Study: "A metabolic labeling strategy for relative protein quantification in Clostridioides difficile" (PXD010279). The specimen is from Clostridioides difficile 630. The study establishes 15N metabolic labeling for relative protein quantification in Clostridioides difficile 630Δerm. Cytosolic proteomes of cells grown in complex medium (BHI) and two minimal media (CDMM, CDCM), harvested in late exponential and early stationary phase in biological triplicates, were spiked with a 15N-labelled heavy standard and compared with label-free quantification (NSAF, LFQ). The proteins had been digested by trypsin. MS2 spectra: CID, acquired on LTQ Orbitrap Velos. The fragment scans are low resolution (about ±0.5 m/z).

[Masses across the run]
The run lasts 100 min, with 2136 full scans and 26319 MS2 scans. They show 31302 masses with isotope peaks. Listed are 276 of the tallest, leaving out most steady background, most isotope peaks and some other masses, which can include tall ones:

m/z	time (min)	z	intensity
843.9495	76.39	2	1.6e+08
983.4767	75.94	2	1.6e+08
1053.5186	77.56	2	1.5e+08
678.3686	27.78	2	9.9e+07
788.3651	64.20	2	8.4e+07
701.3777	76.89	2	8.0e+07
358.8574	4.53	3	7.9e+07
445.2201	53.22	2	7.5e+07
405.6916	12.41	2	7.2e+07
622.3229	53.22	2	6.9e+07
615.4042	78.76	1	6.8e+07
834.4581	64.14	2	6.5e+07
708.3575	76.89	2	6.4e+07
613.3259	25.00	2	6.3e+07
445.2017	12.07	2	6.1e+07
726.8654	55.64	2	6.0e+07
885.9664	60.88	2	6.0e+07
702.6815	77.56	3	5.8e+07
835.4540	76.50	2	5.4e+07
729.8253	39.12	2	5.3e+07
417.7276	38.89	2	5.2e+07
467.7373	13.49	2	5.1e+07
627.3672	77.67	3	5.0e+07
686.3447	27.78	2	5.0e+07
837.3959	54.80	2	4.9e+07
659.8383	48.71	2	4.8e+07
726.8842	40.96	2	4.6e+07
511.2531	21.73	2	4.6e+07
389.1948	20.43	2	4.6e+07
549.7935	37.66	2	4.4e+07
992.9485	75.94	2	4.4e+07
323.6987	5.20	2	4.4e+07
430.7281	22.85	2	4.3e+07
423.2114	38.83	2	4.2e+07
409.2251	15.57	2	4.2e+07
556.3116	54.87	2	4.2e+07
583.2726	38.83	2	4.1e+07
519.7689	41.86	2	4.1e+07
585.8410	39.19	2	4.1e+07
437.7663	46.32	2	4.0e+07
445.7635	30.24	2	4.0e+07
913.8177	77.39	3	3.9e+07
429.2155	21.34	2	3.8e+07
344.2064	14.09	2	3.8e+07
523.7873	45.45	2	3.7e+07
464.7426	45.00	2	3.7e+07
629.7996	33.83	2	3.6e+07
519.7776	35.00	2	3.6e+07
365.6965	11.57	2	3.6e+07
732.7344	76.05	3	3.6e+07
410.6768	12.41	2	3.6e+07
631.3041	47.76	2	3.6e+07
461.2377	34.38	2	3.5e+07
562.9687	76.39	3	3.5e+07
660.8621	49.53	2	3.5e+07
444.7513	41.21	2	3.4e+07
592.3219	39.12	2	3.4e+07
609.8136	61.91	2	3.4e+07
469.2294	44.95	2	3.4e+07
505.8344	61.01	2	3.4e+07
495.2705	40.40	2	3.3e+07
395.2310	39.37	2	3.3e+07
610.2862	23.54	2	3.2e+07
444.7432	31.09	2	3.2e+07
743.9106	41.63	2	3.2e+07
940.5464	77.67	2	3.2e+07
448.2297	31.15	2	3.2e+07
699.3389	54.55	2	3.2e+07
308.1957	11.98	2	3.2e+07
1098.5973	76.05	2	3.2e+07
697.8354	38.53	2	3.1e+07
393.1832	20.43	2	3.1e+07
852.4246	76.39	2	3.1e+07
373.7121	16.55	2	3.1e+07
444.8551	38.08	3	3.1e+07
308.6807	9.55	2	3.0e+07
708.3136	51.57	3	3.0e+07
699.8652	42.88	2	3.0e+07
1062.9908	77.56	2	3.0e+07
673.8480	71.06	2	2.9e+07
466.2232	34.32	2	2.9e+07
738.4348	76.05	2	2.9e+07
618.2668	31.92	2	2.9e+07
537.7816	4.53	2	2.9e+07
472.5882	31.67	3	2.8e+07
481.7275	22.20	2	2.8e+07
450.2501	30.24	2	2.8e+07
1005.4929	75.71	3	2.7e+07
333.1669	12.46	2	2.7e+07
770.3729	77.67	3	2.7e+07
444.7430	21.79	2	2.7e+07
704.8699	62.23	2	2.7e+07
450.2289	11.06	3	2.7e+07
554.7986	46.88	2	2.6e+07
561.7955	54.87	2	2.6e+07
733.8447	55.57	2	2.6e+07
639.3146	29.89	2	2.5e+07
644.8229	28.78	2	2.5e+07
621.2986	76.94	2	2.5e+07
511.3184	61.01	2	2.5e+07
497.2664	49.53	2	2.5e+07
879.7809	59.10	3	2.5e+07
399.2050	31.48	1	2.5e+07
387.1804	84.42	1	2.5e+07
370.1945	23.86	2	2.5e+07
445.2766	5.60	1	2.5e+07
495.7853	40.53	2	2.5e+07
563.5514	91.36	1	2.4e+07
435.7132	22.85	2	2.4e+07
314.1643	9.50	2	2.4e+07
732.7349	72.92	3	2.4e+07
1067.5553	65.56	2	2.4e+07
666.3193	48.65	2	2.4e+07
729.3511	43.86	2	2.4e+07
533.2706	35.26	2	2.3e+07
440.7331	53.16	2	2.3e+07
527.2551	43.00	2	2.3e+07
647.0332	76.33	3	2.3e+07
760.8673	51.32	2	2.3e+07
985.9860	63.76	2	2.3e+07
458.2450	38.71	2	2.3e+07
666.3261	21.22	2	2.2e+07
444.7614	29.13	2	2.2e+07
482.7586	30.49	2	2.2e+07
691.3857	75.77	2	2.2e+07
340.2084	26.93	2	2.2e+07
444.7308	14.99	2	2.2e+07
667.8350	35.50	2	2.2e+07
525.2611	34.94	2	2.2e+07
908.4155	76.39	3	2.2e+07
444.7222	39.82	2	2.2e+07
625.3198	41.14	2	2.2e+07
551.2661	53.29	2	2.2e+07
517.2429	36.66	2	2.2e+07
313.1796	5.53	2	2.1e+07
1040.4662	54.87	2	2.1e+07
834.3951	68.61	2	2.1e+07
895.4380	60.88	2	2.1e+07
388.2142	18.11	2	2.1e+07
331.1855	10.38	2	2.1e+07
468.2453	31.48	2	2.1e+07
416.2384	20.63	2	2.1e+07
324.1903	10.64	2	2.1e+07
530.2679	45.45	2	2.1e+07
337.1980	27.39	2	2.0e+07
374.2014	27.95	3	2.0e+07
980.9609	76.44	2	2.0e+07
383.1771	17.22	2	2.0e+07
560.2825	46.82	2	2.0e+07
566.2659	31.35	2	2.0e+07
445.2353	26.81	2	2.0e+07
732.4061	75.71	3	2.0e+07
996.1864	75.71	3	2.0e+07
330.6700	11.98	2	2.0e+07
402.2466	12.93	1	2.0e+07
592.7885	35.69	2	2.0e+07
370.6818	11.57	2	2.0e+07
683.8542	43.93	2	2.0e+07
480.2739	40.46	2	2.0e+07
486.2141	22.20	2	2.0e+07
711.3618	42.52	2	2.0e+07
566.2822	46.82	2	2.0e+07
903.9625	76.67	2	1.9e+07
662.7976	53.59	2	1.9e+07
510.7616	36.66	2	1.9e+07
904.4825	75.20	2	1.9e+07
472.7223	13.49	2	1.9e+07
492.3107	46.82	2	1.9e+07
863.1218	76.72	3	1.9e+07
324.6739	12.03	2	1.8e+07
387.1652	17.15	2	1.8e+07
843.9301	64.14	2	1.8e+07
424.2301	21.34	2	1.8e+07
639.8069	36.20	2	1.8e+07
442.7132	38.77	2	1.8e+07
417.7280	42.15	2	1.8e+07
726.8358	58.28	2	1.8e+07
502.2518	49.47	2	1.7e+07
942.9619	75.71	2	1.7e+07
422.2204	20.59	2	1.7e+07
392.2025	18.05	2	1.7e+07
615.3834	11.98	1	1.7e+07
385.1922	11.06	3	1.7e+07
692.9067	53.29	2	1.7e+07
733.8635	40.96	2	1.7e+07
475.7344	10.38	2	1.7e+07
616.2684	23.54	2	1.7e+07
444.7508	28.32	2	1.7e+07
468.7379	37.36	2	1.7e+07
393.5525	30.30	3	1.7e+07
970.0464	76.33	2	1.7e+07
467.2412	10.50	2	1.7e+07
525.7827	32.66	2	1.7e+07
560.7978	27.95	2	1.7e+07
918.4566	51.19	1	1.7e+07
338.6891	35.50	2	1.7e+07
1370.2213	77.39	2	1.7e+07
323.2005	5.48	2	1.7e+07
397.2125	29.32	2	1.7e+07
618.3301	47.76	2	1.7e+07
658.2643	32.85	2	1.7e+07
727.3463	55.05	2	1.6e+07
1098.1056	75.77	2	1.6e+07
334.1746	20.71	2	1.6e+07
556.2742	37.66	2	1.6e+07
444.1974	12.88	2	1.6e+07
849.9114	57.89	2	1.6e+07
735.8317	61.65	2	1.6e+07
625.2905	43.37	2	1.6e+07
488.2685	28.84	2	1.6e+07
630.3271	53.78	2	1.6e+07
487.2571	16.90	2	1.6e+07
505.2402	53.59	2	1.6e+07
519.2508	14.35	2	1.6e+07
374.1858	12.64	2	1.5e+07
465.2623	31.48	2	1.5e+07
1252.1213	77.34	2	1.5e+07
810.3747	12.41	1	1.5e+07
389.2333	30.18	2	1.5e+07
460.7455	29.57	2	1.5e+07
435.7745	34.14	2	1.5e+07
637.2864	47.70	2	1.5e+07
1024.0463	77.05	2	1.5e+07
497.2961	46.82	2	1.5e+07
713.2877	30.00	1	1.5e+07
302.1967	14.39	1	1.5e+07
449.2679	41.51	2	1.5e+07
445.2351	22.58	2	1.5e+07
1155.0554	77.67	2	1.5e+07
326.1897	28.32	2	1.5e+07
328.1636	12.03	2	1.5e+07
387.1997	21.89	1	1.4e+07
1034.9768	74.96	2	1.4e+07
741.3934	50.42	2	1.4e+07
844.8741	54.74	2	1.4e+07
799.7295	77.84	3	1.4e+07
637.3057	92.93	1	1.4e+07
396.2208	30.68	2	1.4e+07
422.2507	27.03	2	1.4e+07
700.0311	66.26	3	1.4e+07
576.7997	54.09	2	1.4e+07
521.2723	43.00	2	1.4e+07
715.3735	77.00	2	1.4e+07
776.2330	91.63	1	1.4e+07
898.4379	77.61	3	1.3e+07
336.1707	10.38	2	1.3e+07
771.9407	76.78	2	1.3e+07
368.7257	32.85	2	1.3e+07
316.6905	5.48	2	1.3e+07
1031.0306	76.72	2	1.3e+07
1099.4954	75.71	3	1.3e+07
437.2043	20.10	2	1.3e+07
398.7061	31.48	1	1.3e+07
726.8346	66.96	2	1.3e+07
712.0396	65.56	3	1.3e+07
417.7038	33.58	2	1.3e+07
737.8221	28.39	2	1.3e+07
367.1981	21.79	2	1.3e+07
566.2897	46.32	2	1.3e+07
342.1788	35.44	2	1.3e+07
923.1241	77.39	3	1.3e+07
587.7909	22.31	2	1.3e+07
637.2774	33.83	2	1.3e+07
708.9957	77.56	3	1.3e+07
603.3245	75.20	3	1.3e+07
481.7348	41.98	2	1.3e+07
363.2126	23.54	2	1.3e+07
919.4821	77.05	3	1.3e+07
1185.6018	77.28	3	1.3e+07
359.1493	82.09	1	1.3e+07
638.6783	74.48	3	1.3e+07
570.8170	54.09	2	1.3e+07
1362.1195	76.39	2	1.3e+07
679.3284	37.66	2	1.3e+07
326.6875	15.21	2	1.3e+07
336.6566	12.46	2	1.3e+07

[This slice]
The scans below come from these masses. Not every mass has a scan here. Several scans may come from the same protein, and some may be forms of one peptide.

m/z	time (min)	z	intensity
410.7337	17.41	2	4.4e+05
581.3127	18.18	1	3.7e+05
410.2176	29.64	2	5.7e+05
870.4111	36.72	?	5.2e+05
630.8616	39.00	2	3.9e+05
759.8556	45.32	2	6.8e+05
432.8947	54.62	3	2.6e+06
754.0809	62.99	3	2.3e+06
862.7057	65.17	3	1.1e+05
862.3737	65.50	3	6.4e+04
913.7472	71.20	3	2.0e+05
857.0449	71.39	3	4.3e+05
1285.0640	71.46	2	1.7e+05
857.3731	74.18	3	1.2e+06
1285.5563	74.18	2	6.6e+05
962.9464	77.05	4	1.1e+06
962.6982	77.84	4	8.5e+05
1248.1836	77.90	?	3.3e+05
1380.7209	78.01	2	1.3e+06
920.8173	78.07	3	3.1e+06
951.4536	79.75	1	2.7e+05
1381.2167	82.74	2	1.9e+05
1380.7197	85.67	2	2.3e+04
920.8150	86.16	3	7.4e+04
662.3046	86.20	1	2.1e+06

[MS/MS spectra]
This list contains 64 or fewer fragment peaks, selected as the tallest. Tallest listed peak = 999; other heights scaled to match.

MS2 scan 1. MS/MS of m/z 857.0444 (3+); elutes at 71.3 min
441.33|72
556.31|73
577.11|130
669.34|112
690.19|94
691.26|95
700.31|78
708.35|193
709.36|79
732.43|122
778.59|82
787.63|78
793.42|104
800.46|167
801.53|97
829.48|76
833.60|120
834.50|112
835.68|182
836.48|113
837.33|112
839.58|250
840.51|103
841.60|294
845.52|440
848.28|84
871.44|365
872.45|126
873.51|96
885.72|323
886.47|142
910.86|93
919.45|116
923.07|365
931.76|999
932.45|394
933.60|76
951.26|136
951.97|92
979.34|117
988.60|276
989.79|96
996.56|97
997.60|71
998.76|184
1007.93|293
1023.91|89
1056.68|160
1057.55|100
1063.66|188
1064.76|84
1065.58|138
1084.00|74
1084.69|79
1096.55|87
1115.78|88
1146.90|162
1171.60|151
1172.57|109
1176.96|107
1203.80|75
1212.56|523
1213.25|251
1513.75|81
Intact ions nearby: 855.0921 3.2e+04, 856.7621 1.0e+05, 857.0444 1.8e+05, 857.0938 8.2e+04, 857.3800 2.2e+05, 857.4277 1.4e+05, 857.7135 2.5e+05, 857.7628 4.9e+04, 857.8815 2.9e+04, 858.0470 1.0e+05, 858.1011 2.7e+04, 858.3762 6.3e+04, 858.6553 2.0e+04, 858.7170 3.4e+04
Best match: SEGSYAIYNENGLDGQAMLDYMK
Posterior probability: 90%
Source protein: NAD-specific glutamate dehydrogenase (gluD, P27346)
Peak labels:
y3	441.33
y4	556.31
y5	669.34
y6	800.46
y10	1171.60
y16^2+	931.76
y18^2+	1023.91
y21^2+	1176.96
b7	708.35
b13^2+	700.31
b14	1513.75
b17^2+	885.72
b18^2+	951.26
b21^2+	1146.90
y7 or b8	871.44
b7 isotope	709.36
y6 isotope	801.53
y10 isotope	1172.57

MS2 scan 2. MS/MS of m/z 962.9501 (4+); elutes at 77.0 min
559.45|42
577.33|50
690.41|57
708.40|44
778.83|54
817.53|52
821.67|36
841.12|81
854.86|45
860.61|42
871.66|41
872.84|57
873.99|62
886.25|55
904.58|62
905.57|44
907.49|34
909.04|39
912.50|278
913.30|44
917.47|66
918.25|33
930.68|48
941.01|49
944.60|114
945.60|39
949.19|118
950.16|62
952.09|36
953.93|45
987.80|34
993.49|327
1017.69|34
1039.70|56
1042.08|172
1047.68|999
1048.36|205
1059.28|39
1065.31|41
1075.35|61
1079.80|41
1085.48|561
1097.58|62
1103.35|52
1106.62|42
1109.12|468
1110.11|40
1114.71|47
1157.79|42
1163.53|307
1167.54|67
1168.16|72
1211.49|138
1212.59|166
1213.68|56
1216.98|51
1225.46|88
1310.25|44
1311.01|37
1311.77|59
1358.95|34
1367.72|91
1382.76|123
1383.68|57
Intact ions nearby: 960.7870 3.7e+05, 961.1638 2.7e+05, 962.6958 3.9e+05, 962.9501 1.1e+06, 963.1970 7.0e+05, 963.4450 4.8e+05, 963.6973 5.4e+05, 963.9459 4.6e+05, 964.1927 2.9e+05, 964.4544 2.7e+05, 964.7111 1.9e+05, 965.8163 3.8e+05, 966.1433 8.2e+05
Best match: SEGSYAIYNEN(+0.98)GLDGQAMLDYMKEHGNLLNFPGAK with an M+1 precursor
Posterior probability: 45%
Other candidates: SEGSYAIYNENGLDGQAMLDYMKEHGNLLNFPGAK with an M+2 precursor (prob. 30%); SEGSYAIYNENGLDGQ(+0.98)AMLDYMKEHGNLLNFPGAK with an M+1 precursor (prob. 5%); anything else (prob. 20%)
Deamidation and a 13C precursor both add about 1 Da.
Source protein: NAD-specific glutamate dehydrogenase (gluD, P27346), if the peptide is right
Peak labels (top candidate):
y18^2+	1039.70
y22^2+	1225.46
y24^2+	1310.25
y25^2+	1367.72
y25^3+	912.50
y27^3+	993.49
y28^3+	1047.68
y29^3+	1085.48
y30^3+	1109.12
y31^3+	1163.53
b7	708.40
y26-18^3+	949.19
b13-17	1382.76
b11-18 or y33^3+	1211.49
b22^2+ or b11-17	1212.59
b13-17 isotope	1383.68

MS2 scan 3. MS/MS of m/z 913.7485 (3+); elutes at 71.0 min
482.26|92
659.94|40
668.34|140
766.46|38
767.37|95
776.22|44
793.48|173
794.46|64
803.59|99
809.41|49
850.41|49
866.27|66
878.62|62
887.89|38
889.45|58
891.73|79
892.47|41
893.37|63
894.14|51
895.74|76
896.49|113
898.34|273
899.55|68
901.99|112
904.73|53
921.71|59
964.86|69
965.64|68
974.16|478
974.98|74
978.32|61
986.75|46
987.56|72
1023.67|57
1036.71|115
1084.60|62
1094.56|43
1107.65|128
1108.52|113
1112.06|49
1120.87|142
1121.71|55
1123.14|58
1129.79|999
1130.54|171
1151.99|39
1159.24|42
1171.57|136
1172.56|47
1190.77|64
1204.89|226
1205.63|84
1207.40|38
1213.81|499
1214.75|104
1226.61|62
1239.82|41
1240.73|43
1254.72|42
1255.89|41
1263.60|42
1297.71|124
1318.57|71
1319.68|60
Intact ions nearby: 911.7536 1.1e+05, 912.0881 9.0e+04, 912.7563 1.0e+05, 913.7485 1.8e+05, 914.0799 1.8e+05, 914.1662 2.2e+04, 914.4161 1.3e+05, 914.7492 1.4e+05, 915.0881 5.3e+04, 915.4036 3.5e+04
Best match: VDVPAPDVNTN(+0.98)GQIM(+15.99)SWMVDEYNK
Posterior probability: 75%
Other candidates: VDVPAPDVNTNGQ(+0.98)IM(+15.99)SWMVDEYNK (prob. 10%); anything else (prob. 15%)
The fragments leave the site open.
Source protein: NAD-specific glutamate dehydrogenase (gluD, P27346)
Peak labels (top candidate):
y5	668.34
y6	767.37
y7	898.34
y8	1084.60
y9	1171.57
y10	1318.57
y16^2+	974.16
y17^2+	1023.67
y19^2+	1129.79
y21^2+	1213.81
b5	482.26
b8	793.48
b19^2+	1036.71
b9-18	889.45
b8 isotope	794.46
y9 isotope	1172.56
y10 isotope	1319.68

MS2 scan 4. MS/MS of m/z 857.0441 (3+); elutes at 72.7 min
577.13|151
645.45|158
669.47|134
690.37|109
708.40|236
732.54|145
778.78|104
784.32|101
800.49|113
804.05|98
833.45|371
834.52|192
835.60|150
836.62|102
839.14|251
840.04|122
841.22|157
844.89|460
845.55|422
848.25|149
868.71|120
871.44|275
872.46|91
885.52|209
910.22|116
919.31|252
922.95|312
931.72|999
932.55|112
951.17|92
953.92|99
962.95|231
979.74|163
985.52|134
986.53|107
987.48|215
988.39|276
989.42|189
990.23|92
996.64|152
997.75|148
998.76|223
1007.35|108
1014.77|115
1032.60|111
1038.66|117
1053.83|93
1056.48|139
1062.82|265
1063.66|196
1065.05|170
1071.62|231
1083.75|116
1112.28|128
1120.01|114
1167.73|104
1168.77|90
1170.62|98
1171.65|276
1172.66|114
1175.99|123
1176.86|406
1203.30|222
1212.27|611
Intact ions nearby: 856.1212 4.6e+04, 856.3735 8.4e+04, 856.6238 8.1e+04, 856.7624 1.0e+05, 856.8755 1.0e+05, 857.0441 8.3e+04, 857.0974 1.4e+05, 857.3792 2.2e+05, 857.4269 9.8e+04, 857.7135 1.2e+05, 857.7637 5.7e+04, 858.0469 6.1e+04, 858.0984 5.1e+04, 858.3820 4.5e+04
Same precursor as scan 1. Recurring here: scan 1's b7, b17^2+, b18^2+, y5, y6, y10, y16^2+ and y21^2+.
Best match: SEGSYAIYNENGLDGQAMLDYMK
Posterior probability: 90%
Source protein: NAD-specific glutamate dehydrogenase (gluD, P27346)
Peak labels:
y5	669.47
y6	800.49
y9	1056.48
y10	1171.65
y16^2+	931.72
y21^2+	1176.86
b7	708.40
b9	985.52
b17^2+	885.52
b18^2+	951.17
b20^2+	1065.05
b22^2+	1212.27
b7-18	690.37
y7 or b8	871.44
b9 isotope	986.53
y10 isotope	1172.66

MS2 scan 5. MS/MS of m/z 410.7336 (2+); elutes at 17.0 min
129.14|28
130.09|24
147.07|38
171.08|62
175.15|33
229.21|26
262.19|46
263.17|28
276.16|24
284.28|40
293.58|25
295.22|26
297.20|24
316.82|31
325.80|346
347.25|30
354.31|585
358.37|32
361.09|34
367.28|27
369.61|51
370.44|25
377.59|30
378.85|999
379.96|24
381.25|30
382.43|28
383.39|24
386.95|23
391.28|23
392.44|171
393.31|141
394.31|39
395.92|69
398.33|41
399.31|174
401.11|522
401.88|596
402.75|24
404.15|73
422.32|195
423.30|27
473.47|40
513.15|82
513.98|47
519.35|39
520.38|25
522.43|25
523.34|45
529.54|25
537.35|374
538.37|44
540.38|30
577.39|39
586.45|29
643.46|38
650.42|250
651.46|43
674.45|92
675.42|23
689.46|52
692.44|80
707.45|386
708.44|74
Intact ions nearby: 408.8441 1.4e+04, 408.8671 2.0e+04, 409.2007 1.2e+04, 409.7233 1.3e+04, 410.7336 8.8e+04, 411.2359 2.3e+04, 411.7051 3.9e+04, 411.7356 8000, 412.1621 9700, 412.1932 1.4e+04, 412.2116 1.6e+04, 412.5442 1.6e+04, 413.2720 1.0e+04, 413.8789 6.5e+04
Best match: LGIDM(+15.99)KK
Posterior probability: 99%
Source protein: NAD-specific glutamate dehydrogenase (gluD, P27346)
Peak labels:
y3	422.32
y4	537.35
y5	650.42
y5^2+	325.80
y6	707.45
y6^2+	354.31
b2	171.08
b3	284.28
b4	399.31
b6	674.45
y1-18	129.14
y4-18	519.35
y6-18	689.46
b4-18	381.25
precursor-18^2+	401.88
y3 isotope	423.30
y4 isotope	538.37
y5 isotope	651.46
b6 isotope	675.42
y6 isotope	708.44

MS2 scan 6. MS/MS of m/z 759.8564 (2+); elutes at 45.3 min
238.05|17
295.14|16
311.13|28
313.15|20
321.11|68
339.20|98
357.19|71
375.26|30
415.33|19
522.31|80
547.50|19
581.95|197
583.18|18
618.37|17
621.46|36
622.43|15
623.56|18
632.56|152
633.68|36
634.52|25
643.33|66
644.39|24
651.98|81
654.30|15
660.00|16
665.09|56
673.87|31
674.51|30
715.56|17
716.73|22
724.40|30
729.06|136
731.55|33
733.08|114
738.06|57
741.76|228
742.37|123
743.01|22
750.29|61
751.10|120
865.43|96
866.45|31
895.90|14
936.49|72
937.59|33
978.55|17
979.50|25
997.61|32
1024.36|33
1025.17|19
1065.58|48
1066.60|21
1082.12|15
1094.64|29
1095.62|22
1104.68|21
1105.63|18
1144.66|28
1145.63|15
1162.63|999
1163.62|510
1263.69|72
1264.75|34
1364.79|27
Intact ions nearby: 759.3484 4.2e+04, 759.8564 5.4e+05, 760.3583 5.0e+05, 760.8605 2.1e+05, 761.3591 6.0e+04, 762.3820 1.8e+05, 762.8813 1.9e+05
Best match: GPTTPEADEVFAER
Posterior probability: 99%
Source protein: NAD-specific glutamate dehydrogenase (gluD, P27346)
Peak labels:
y3	375.26
y4	522.31
y5	621.46
y6	750.29
y7	865.43
y8	936.49
y9	1065.58
y10	1162.63
y10^2+	581.95
y11	1263.69
y11^2+	632.56
y12	1364.79
y13^2+	731.55
b10	997.61
y12-18^2+	673.87
b4-18	339.20
b10-18	979.50
precursor-18^2+	751.10
y5 isotope	622.43
y7 isotope	866.45
y8 isotope	937.59
y9 isotope	1066.60
y10 isotope	1163.62
y11 isotope	1264.75

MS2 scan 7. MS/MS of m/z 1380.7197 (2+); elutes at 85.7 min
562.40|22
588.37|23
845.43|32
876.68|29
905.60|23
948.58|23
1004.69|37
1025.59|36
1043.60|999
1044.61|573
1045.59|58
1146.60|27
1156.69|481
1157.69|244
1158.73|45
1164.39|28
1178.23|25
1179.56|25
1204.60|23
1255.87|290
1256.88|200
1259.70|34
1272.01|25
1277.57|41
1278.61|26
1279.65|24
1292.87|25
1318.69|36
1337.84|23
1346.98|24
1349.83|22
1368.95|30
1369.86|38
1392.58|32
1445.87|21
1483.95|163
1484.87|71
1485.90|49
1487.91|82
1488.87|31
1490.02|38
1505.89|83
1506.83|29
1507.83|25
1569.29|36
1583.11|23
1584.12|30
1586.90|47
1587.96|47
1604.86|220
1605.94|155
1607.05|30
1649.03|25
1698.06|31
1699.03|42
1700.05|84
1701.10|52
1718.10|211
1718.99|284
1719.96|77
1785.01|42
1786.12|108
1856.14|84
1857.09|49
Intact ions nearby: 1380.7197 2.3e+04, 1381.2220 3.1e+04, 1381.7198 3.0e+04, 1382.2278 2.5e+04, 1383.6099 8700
Best match: ISLEEFWASDVDIVIPAALENSITK
Posterior probability: 90%
Source protein: NAD-specific glutamate dehydrogenase (gluD, P27346)
Peak labels:
y5	562.40
y10	1043.60
y11	1156.69
y12	1255.87
y13	1368.95
y14	1483.95
y15	1583.11
y16	1698.06
y17	1785.01
y18	1856.14
b7	905.60
b11	1277.57
b13	1505.89
b14	1604.86
b15	1718.10
y10-18	1025.59
b11-18	1259.70
b13-18	1487.91
b14-18	1586.90
b15-18	1700.05
a8	948.58
y10 isotope	1044.61
y11 isotope	1157.69
y12 isotope	1256.88
b11 isotope	1278.61
y14 isotope	1484.87
b13-18 isotope	1488.87
b13 isotope	1506.83
b14-18 isotope	1587.96
b14 isotope	1605.94
b15-18 isotope	1701.10
y18 isotope	1857.09

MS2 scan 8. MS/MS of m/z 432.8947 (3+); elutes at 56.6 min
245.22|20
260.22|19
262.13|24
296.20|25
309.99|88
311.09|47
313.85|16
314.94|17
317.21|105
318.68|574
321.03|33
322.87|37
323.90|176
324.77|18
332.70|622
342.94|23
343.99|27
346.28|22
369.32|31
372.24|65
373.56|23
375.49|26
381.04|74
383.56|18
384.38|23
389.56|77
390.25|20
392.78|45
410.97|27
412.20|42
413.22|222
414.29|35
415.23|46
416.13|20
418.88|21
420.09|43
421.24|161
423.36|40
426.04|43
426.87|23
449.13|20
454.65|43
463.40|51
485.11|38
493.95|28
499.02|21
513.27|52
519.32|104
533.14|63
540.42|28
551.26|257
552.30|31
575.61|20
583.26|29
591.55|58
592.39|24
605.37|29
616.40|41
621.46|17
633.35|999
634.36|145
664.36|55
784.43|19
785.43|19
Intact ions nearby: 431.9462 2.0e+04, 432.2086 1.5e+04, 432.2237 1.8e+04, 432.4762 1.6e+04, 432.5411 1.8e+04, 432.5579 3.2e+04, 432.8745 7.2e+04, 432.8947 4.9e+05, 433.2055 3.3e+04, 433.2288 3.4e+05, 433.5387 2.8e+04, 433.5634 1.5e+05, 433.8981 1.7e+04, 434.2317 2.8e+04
Best match: EHGNLLNFPGAK
Posterior probability: 99%
Source protein: NAD-specific glutamate dehydrogenase (gluD, P27346)
Peak labels:
y4	372.24
y5	519.32
y6	633.35
y6^2+	317.21
b5	551.26
b6	664.36
b6^2+	332.70
b6-18^2+	323.90
b4-17 or y8-18^2+	421.24
b5 isotope	552.30
y6 isotope	634.36

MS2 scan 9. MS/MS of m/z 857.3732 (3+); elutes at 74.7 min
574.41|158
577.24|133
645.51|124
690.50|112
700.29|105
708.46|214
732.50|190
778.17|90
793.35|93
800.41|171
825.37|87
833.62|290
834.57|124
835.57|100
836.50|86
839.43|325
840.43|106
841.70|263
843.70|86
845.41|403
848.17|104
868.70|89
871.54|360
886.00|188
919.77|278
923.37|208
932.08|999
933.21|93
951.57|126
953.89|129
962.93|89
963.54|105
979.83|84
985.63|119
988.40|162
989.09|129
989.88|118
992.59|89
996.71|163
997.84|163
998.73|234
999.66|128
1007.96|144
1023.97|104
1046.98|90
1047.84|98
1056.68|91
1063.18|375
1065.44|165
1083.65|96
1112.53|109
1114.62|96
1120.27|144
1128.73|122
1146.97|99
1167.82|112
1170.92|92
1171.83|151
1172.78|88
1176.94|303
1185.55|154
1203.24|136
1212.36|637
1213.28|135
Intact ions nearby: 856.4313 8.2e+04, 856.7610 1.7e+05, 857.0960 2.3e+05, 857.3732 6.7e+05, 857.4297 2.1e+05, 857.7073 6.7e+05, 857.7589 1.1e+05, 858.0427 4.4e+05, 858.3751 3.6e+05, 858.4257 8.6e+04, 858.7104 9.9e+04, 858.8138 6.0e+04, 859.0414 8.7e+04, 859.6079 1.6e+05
Relative to scan 1, this peptide measures about 0.99 Da heavier. Recurring here: that scan's b7, b17^2+, b18^2+, y6 and y16^2+.
Best match: SEGSYAIYNEN(+0.98)GLDGQAMLDYMK
Posterior probability: 85%
Other candidates: anything else (prob. 15%)
Source protein: NAD-specific glutamate dehydrogenase (gluD, P27346)
Peak labels:
y6	800.41
y16^2+	932.08
b7	708.46
b9	985.63
b10	1114.62
b17^2+	886.00
b18^2+	951.57
b22^2+	1212.36
y7 or b8	871.54
y9 or b20-18^2+	1056.68

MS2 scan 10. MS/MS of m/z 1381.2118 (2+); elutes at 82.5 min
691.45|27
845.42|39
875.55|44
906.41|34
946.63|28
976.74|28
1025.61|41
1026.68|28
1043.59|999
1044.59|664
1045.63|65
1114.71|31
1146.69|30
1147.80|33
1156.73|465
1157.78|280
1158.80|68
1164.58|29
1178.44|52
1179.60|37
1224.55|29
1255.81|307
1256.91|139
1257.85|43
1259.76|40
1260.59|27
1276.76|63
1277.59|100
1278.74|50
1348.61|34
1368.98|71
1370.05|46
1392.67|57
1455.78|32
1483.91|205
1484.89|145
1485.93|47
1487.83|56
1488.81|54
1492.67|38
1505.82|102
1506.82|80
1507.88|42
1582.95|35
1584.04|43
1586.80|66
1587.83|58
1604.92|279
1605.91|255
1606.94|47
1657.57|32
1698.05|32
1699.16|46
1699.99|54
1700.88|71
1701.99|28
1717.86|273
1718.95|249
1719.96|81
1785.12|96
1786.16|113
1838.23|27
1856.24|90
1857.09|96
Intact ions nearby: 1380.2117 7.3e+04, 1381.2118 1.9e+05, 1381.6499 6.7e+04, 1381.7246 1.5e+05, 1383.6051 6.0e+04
Best match: ISLEEFWASDVDIVIPAALENSITK with an M+1 precursor
Posterior probability: 65%
Other candidates: anything else (prob. 35%)
Source protein: NAD-specific glutamate dehydrogenase (gluD, P27346), if the peptide is right
Peak labels:
y8	875.55
y9	946.63
y10	1043.59
y11	1156.73
y12	1255.81
y13	1368.98
y14	1483.91
y15	1582.95
y16	1698.05
y17	1785.12
y18	1856.24
b8	976.74
b10	1178.44
b11	1277.59
b12	1392.67
b13	1505.82
b14	1604.92
b15	1717.86
y10-18	1025.61
b11-18	1259.76
b13-18	1487.83
b14-18	1586.80
b15-18	1699.99
y10 isotope	1044.59
y11 isotope	1157.78
b10 isotope	1179.60
y12 isotope	1256.91
b11-18 isotope	1260.59
b11 isotope	1278.74
y13 isotope	1370.05
y14 isotope	1484.89
b13-18 isotope	1488.81
b13 isotope	1506.82
y15 isotope	1584.04
b14-18 isotope	1587.83
b14 isotope	1605.91
b15 isotope	1718.95
y17 isotope	1786.16
y18 isotope	1857.09

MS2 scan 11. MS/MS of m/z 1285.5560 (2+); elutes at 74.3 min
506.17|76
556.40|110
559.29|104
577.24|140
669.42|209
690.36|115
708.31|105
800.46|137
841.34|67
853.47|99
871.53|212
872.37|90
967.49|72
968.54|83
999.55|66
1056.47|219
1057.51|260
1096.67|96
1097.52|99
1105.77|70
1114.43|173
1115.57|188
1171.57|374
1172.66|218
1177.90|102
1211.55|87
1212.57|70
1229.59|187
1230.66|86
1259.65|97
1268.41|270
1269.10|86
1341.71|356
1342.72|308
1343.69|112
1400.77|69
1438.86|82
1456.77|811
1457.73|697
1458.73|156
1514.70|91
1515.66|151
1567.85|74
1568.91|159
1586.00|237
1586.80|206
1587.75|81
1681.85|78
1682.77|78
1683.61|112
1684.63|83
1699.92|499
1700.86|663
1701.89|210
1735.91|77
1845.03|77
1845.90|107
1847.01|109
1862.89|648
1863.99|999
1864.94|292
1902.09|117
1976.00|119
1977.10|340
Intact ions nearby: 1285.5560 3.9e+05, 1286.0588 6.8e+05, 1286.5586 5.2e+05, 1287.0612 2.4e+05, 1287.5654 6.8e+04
The same neutral mass as scan 9, at another charge and at about the same time. Shared peaks include scan 9's b7, b10 and y6.
Best match: SEGSYAIYNEN(+0.98)GLDGQAMLDYMK
Posterior probability: 99%
Source protein: NAD-specific glutamate dehydrogenase (gluD, P27346)
Peak labels:
y4	556.40
y5	669.42
y6	800.46
y8	999.55
y9	1056.47
y10	1171.57
y12	1341.71
y13	1456.77
y15	1699.92
y16	1862.89
y17	1976.00
y19^2+	1105.77
y21^2+	1177.90
b7	708.31
b10	1114.43
b11	1229.59
b14	1514.70
y14-18	1567.85
y16-18	1845.03
y16-17	1845.90
b5-18	506.17
b6-18	577.24
b7-18	690.36
b9-18	967.49
b9-17	968.54
b10-17	1097.52
b11-18	1211.55
b8-18 or y7-18	853.47
y7 or b8	871.53
b10-18 or y19-18^2+	1096.67
y10 isotope	1172.66
b11 isotope	1230.66
y12 isotope	1342.72
y13 isotope	1457.73
y16-17 isotope	1847.01

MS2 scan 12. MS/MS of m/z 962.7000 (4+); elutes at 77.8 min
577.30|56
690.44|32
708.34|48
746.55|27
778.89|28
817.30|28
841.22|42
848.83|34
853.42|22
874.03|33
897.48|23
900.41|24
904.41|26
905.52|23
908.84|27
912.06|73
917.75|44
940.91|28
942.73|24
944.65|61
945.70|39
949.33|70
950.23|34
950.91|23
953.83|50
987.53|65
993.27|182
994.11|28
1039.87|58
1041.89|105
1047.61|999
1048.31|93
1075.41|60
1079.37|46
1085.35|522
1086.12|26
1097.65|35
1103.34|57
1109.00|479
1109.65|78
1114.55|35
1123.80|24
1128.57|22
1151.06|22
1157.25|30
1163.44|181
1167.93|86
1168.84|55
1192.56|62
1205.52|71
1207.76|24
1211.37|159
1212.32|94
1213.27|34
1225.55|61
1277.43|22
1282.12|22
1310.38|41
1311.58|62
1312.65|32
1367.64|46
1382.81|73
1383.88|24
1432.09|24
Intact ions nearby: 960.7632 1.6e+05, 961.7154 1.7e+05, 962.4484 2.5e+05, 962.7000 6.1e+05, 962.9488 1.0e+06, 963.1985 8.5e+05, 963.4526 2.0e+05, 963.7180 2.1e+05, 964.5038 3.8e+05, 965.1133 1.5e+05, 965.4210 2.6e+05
Best match: SEGSYAIYNENGLDGQAMLDYMKEHGN(+0.98)LLNFPGAK
Posterior probability: 65%
Other candidates: SEGSYAIYNENGLDGQAMLDYMKEHGNLLN(+0.98)FPGAK (prob. 20%); anything else (prob. 15%)
Source protein: NAD-specific glutamate dehydrogenase (gluD, P27346)
Peak labels (top candidate):
y7	746.55
y21^2+	1167.93
y22^2+	1225.55
y23^2+	1282.12
y25^2+	1367.64
y27^3+	993.27
y28^3+	1047.61
y29^3+	1085.35
y30^3+	1109.00
y31^3+	1163.44
b7	708.34
b10	1114.55
b8-18	853.42
y28-18^3+ or y28-17^3+	1041.89

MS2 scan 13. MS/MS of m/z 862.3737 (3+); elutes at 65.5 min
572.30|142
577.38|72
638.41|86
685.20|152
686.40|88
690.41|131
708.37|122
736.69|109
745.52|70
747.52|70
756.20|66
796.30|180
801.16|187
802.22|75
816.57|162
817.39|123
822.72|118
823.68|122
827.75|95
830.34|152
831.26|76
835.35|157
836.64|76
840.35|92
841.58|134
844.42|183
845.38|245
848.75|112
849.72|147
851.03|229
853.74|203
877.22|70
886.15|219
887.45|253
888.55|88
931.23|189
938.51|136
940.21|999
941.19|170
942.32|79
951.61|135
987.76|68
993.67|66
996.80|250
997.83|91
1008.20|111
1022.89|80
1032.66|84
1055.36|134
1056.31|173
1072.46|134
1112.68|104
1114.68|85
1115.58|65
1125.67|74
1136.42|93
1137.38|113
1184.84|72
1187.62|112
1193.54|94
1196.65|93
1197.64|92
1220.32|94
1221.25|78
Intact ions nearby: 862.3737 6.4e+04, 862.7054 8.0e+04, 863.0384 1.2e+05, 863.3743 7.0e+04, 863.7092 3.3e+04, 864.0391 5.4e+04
Against scan 1, this peptide measures about 15.99 Da heavier. Shared peaks include scan 1's b7. Shifted by that mass: scan 1's y4 to 572.30, y5 to 685.20, y6 to 816.57, y10 to 1187.62.
Best match: SEGSYAIYNENGLDGQAMLDYM(+15.99)K
Posterior probability: 95%
Other candidates: SEGSYAIYNENGLDGQAM(+15.99)LDYMK (prob. 5%)
The fragments leave the site open.
Source protein: NAD-specific glutamate dehydrogenase (gluD, P27346)
Peak labels (top candidate):
y4	572.30
y5	685.20
y6	816.57
y7	887.45
y9	1072.46
y10	1187.62
y13^2+	736.69
y14^2+	801.16
b7	708.37
b10	1114.68
b22^2+	1220.32
b6-18	577.38
y5 isotope	686.40
y7 isotope	888.55
b10 isotope	1115.58

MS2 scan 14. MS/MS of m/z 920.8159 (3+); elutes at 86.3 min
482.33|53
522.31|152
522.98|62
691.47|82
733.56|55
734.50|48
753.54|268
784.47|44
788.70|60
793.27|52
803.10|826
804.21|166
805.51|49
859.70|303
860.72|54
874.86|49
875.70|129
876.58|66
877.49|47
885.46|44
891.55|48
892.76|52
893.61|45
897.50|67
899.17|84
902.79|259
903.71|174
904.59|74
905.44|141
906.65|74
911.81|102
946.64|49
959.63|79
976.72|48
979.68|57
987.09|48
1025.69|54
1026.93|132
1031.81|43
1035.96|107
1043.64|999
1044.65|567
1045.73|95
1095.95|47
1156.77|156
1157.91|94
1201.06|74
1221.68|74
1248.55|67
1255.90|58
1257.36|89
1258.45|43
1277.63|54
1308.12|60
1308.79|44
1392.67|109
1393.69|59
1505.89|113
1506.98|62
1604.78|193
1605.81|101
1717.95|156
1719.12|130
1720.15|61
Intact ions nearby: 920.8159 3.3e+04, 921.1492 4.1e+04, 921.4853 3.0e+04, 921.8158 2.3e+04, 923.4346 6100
The same neutral mass as scan 7, at another charge. The peaks in common include scan 7's b7, b11, b13, b14, b15, y10, y11 and y12.
Best match: ISLEEFWASDVDIVIPAALENSITK
Posterior probability: 90%
Source protein: NAD-specific glutamate dehydrogenase (gluD, P27346)
Peak labels:
y6	691.47
y8	875.70
y9	946.64
y10	1043.64
y10^2+	522.31
y11	1156.77
y12	1255.90
b7	905.44
b8	976.72
b11	1277.63
b12	1392.67
b13	1505.89
b13^2+	753.54
b14	1604.78
b14^2+	803.10
b15	1717.95
b15^2+	859.70
b19^2+	1035.96
b23^2+	1257.36
y10-18	1025.69
y14-18^2+	733.56
b16-18^2+	899.17
b19-18^2+	1026.93
y8 isotope	876.58
y10 isotope	1044.65
y11 isotope	1157.91
b12 isotope	1393.69
b13 isotope	1506.98
b14 isotope	1605.81
b15 isotope	1719.12

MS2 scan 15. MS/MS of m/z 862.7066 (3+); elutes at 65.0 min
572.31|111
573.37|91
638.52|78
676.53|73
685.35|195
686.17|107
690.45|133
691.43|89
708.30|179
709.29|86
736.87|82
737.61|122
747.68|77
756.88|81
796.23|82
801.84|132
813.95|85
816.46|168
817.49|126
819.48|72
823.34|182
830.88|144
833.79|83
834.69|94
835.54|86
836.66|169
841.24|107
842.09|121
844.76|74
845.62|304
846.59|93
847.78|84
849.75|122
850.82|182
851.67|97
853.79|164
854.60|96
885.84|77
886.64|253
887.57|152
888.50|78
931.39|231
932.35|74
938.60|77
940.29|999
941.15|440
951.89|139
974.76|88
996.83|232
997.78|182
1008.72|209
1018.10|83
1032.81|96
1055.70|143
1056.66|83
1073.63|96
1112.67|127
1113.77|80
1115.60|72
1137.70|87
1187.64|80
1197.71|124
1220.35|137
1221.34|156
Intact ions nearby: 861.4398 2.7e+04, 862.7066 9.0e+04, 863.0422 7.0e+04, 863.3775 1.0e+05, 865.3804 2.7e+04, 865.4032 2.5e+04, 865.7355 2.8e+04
Compared with scan 13, this peptide measures about 1.00 Da heavier. The peaks in common include scan 13's b7, y4, y5, y6, y10 and y13^2+.
Best match: SEGSYAIYNEN(+0.98)GLDGQAMLDYM(+15.99)K
Posterior probability: 65%
Other candidates: SEGSYAIYN(+0.98)ENGLDGQAMLDYM(+15.99)K (prob. 10%); anything else (prob. 25%)
The fragments leave the site open.
Source protein: NAD-specific glutamate dehydrogenase (gluD, P27346), if the peptide is right
Peak labels (top candidate):
y4	572.31
y5	685.35
y6	816.46
y10	1187.64
y13^2+	736.87
y16^2+	940.29
y17^2+	996.83
b7	708.30
b17^2+	885.84
b7-18	690.45
y5 isotope	686.17
b7 isotope	709.29

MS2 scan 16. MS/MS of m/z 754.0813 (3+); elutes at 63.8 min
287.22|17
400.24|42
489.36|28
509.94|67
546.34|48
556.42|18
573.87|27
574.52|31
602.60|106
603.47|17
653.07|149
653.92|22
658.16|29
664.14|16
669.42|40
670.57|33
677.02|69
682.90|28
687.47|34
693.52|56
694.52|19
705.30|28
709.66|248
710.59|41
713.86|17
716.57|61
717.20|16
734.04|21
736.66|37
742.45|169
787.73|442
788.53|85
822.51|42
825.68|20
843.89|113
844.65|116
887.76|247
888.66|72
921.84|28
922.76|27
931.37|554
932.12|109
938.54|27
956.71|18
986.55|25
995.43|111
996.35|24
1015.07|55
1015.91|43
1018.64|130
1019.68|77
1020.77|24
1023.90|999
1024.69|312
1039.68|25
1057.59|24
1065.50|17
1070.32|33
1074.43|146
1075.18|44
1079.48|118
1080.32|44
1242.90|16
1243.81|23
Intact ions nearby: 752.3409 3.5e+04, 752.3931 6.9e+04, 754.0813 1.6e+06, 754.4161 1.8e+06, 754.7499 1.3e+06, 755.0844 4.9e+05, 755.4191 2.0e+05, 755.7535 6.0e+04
Best match: LTGQSSIGVITGKPVEFGGSLGR
Posterior probability: 99%
Source protein: NAD-specific glutamate dehydrogenase (gluD, P27346)
Peak labels:
y5	489.36
y7	693.52
y8	822.51
y10	1018.64
y10^2+	509.94
y11^2+	573.87
y12^2+	602.60
y13^2+	653.07
y14^2+	709.66
y16^2+	787.73
y17^2+	843.89
y18^2+	887.76
y19^2+	931.37
y20^2+	995.43
y21^2+	1023.90
y22^2+	1074.43
b4	400.24
b7	687.47
b10	956.71
b11	1057.59
b13	1242.90
b7-18	669.42
b10-18	938.54
b11-18	1039.68
y7 isotope	694.52
y10 isotope	1019.68

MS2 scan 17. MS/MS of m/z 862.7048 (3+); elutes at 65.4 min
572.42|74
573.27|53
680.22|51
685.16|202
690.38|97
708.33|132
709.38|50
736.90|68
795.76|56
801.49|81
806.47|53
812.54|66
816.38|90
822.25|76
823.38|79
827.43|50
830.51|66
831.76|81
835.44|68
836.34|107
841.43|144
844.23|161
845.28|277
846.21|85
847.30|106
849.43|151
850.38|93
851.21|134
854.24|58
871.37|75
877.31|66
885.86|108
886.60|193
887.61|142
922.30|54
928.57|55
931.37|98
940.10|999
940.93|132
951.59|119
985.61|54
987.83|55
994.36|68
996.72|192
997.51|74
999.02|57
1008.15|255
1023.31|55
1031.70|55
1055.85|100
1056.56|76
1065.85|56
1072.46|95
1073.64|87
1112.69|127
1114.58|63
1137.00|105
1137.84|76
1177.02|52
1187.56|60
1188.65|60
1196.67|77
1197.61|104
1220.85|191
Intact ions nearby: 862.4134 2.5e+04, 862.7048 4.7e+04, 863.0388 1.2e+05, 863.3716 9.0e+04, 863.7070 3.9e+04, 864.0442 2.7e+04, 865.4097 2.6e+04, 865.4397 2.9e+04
Relative to scan 13, this peptide measures about 0.99 Da heavier. Recurring here: that scan's b10, y4, y5, y6, y9, y10, y13^2+ and y14^2+.
Best match: SEGSYAIYNEN(+0.98)GLDGQAMLDYM(+15.99)K
Posterior probability: 85%
Other candidates: anything else (prob. 15%)
Source protein: NAD-specific glutamate dehydrogenase (gluD, P27346)
Peak labels:
y4	572.42
y5	685.16
y6	816.38
y9	1072.46
y10	1187.56
y13^2+	736.90
y14^2+	801.49
y16^2+	940.10
y17^2+	996.72
b7	708.33
b8	871.37
b9	985.61
b10	1114.58
b17^2+	885.86
b18^2+	951.59
b19^2+	1008.15
b22^2+	1220.85
b7-18	690.38
b16-18^2+	841.43
b7 isotope	709.38

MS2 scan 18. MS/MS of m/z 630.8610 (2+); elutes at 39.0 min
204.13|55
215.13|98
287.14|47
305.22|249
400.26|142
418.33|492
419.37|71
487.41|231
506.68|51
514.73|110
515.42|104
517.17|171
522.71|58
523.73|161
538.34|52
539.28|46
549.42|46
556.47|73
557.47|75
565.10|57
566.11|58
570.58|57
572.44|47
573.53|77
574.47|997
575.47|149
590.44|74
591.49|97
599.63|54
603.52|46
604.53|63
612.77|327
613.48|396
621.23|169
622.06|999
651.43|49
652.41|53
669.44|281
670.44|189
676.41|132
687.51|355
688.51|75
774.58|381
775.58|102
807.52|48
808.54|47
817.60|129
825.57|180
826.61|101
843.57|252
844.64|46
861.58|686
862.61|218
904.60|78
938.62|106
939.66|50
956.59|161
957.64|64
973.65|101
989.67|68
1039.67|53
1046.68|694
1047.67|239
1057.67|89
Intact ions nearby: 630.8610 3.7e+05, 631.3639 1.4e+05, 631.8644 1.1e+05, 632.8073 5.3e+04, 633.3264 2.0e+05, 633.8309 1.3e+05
Compared with scan 16, the neutral mass is about 999.51 Da lighter. The peaks in common include scan 16's b4, b10 and b11.
Best match: LTGQSSIGVITGK
Posterior probability: 99%
Source protein: NAD-specific glutamate dehydrogenase (gluD, P27346)
Peak labels:
y2	204.13
y3	305.22
y4	418.33
y6	574.47
y7	687.51
y8	774.58
y9	861.58
y10	989.67
y11	1046.68
b2	215.13
b4	400.26
b5	487.41
b9	843.57
b10	956.59
b11	1057.67
b7-18	669.44
b9-18	825.57
b10-18	938.62
b11-18	1039.67
precursor-18^2+	622.06
y4 isotope	419.37
y6 isotope	575.47
y7 isotope	688.51
y8 isotope	775.58
b9-18 isotope	826.61
y9 isotope	862.61
b10 isotope	957.64
y11 isotope	1047.67

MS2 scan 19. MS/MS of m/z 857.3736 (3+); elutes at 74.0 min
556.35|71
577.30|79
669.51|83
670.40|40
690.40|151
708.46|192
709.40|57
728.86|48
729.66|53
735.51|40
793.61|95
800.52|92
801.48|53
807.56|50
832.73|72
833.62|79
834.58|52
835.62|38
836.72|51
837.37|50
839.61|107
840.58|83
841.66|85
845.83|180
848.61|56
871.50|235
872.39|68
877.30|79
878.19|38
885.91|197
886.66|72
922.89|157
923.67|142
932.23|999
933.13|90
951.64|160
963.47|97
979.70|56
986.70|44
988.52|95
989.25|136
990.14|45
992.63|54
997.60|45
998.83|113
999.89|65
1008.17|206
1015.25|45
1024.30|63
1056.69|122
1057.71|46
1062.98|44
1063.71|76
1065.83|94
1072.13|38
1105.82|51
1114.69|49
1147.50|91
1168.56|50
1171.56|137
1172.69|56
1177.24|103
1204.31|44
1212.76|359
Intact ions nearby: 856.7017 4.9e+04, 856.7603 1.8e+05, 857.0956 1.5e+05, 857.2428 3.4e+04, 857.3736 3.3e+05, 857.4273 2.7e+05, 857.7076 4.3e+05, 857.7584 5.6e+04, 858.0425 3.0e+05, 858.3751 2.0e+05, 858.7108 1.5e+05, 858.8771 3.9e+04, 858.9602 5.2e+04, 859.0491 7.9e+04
Same precursor as scan 9. The peaks in common include scan 9's b7, b10, b17^2+, b18^2+, b22^2+, y6 and y16^2+.
Best match: SEGSYAIYNEN(+0.98)GLDGQAMLDYMK
Posterior probability: 85%
Other candidates: anything else (prob. 15%)
Source protein: NAD-specific glutamate dehydrogenase (gluD, P27346)
Peak labels:
y4	556.35
y5	669.51
y6	800.52
y9	1056.69
y10	1171.56
y14^2+	793.61
y16^2+	932.23
y17^2+	988.52
b7	708.46
b10	1114.69
b17^2+	885.91
b18^2+	951.64
b19^2+	1008.17
b20^2+	1065.83
b22^2+	1212.76
b6-18	577.30
b7-18	690.40
b16-18^2+ or y15-18^2+	841.66
y7 or b8	871.50
y5 isotope	670.40
b7 isotope	709.40
y6 isotope	801.48
y9 isotope	1057.71
y10 isotope	1172.69

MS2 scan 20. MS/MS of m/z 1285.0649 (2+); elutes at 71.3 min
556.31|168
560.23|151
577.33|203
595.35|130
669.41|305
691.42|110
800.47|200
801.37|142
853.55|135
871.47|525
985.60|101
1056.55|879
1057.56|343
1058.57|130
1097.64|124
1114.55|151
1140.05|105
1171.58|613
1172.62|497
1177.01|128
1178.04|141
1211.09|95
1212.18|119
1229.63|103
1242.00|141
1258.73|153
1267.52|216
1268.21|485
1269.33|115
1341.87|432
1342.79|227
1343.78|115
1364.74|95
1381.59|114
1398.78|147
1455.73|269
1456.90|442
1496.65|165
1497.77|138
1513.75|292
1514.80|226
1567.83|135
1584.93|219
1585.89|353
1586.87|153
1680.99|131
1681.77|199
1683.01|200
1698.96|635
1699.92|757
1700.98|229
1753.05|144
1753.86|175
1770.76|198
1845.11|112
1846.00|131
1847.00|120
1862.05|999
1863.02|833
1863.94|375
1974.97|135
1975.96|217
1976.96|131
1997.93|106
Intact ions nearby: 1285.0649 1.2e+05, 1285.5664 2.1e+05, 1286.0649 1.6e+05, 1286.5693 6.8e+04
Same neutral mass as scan 1, at another charge and at about the same time. The peaks in common include that scan's b14, y4, y5, y6 and y10.
Best match: SEGSYAIYNENGLDGQAMLDYMK
Posterior probability: 99%
Source protein: NAD-specific glutamate dehydrogenase (gluD, P27346)
Peak labels:
y4	556.31
y5	669.41
y6	800.47
y9	1056.55
y10	1171.58
y12	1341.87
y13	1455.73
y14	1584.93
y15	1698.96
y16	1862.05
y17	1974.97
b6	595.35
b9	985.60
b10	1114.55
b13	1398.78
b14	1513.75
y14-17	1567.83
b6-18	577.33
b7-17	691.42
b10-17	1097.64
b12-18	1267.52
b13-17	1381.59
b14-17	1496.65
b8-18 or y7-18	853.55
y7 or b8	871.47
b16-17 or y15-17	1681.77
y9 isotope	1057.56
y10 isotope	1172.62
y12 isotope	1342.79
b14-17 isotope	1497.77
b14 isotope	1514.80
y15 isotope	1699.92
y16 isotope	1863.02

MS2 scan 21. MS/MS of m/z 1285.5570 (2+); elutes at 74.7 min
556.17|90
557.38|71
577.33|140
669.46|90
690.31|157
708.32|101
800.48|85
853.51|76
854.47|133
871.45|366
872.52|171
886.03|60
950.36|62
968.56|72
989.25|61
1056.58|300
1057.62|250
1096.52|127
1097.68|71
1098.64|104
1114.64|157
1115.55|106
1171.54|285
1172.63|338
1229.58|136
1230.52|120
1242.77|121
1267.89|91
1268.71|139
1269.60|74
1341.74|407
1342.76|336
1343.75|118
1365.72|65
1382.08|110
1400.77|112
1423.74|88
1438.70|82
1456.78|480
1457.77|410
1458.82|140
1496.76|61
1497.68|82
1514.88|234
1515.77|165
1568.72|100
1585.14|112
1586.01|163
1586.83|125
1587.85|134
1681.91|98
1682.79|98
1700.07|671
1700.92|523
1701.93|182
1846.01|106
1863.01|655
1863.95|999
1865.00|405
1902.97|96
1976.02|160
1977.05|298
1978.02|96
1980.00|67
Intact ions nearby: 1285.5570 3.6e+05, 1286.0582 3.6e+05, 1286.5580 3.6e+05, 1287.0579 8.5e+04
Same neutral mass as scan 19, in a different charge state. The peaks in common include scan 19's b7, b10, y4, y5, y6, y9 and y10.
Best match: SEGSYAIYNEN(+0.98)GLDGQAMLDYMK
Posterior probability: 98%
Source protein: NAD-specific glutamate dehydrogenase (gluD, P27346)
Peak labels:
y4	556.17
y5	669.46
y6	800.48
y9	1056.58
y10	1171.54
y12	1341.74
y13	1456.78
y14	1586.01
y15	1700.07
y16	1863.01
y17	1976.02
b7	708.32
b10	1114.64
b11	1229.58
b14	1514.88
y13-18	1438.70
y14-17	1568.72
b6-18	577.33
b7-18	690.31
b9-17	968.56
b10-18	1096.52
b12-18	1268.71
b14-18	1496.76
b14-17	1497.68
y7-17 or b8-17	854.47
y7 or b8	871.45
b16-18 or y15-18	1681.91
y9 isotope	1057.62
b10 isotope	1115.55
b11 isotope	1230.52
y12 isotope	1342.76
y13 isotope	1457.77
b14 isotope	1515.77
y14 isotope	1586.83
y15 isotope	1700.92

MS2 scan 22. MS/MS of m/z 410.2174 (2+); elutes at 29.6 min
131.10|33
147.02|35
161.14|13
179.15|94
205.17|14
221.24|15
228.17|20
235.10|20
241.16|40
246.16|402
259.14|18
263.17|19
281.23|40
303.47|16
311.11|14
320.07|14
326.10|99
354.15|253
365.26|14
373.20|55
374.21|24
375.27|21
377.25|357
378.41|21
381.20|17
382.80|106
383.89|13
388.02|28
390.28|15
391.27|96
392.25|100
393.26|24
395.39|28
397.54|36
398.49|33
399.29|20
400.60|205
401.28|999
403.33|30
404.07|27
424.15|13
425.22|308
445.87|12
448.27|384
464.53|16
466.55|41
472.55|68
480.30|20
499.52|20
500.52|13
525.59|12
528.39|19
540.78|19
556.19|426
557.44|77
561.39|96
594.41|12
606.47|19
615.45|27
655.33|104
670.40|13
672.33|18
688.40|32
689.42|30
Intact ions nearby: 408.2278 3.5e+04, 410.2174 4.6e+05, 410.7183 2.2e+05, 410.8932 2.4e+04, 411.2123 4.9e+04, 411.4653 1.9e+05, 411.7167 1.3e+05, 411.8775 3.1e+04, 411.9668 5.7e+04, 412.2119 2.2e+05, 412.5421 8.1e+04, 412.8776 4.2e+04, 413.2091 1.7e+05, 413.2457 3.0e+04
Best match: EEIAMVK
Posterior probability: 90%
Source protein: NAD-specific glutamate dehydrogenase (gluD, P27346)
Peak labels:
y1	147.02
y2	246.16
y3	377.25
y4	448.27
y5	561.39
y5^2+	281.23
y2-18	228.17
b2-18	241.16
b3-18	354.15
b4-18	425.22
b5-18	556.19
b6-18	655.33
precursor-18^2+	401.28
y3 isotope	378.41

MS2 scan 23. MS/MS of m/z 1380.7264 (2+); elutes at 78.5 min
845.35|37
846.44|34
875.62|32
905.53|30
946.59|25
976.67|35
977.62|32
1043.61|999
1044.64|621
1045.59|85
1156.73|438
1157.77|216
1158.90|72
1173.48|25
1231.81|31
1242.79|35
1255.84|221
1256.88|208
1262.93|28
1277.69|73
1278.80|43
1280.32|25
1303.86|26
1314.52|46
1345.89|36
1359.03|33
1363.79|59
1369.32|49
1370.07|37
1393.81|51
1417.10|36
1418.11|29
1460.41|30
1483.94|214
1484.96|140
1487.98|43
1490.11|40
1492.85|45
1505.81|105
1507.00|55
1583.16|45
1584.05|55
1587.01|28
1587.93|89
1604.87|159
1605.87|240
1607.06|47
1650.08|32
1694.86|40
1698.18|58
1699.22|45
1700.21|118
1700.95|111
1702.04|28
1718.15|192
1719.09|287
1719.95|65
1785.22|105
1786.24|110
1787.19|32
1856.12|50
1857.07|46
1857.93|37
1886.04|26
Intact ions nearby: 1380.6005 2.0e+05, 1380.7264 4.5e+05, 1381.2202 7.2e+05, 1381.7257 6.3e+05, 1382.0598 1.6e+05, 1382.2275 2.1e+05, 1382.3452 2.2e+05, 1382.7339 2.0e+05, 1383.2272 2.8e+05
The same neutral mass as scan 14, at another charge, but 8 min earlier. Recurring here: scan 14's b13, b14, b15, y8, y9, y10, y11 and y12.
Best match: ISLEEFWASDVDIVIPAALENSITK
Posterior probability: 90%
Source protein: NAD-specific glutamate dehydrogenase (gluD, P27346)
Peak labels:
y8	875.62
y9	946.59
y10	1043.61
y11	1156.73
y12	1255.84
y14	1483.94
y17	1785.22
y18	1856.12
b7	905.53
b8	976.67
b11	1277.69
b13	1505.81
b14	1604.87
b15	1718.15
b17	1886.04
b14-18	1587.01
b15-17	1700.95
y10 isotope	1044.64
y11 isotope	1157.77
y12 isotope	1256.88
b11 isotope	1278.80
y14 isotope	1484.96
b13 isotope	1507.00
b15-17 isotope	1702.04
y17 isotope	1786.24
y18 isotope	1857.07

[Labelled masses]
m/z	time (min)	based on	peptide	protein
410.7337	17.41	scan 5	LGIDM(+15.99)KK	gluD
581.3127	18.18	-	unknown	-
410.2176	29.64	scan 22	EEIAMVK	gluD
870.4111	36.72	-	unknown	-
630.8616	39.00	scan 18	LTGQSSIGVITGK	gluD
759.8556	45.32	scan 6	GPTTPEADEVFAER	gluD
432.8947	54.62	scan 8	EHGNLLNFPGAK	gluD
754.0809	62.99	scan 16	LTGQSSIGVITGKPVEFGGSLGR	gluD
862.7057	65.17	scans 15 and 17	SEGSYAIYNEN(+0.98)GLDGQAMLDYM(+15.99)K	gluD
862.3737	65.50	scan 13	SEGSYAIYNENGLDGQAMLDYM(+15.99)K (site uncertain)	gluD
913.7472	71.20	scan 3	VDVPAPDVNTN(+0.98)GQIM(+15.99)SWMVDEYNK (site uncertain)	gluD
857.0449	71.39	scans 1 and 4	SEGSYAIYNENGLDGQAMLDYMK	gluD
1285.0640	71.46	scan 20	SEGSYAIYNENGLDGQAMLDYMK	gluD
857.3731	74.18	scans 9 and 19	SEGSYAIYNEN(+0.98)GLDGQAMLDYMK	gluD
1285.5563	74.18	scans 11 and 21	SEGSYAIYNEN(+0.98)GLDGQAMLDYMK	gluD
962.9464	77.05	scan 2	SEGSYAIYNEN(+0.98)GLDGQAMLDYMKEHGNLLNFPGAK with an M+1 precursor (only a guess)	gluD, if the peptide is right
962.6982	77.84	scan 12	SEGSYAIYNENGLDGQAMLDYMKEHGN(+0.98)LLNFPGAK (uncertain)	gluD
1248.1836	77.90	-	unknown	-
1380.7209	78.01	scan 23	ISLEEFWASDVDIVIPAALENSITK	gluD
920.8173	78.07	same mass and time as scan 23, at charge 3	ISLEEFWASDVDIVIPAALENSITK	gluD
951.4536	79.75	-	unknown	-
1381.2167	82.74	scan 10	ISLEEFWASDVDIVIPAALENSITK with an M+1 precursor (uncertain)	gluD, if the peptide is right
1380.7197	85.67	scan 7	ISLEEFWASDVDIVIPAALENSITK	gluD
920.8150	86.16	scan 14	ISLEEFWASDVDIVIPAALENSITK	gluD
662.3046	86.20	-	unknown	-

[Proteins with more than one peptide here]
- Scans 1, 3, 4, 5, 6, 7, 8, 9, 11, 12, 13, 14, 16, 17, 18, 19, 20, 21, 22 and 23: 10 peptides of NAD-specific glutamate dehydrogenase (gluD, P27346). These scans cover residues 141-187, 206-212, 247-281, 283-307, 324-337 and 377-383 of its 421 residues. Scans 2, 10 and 15 may belong here too.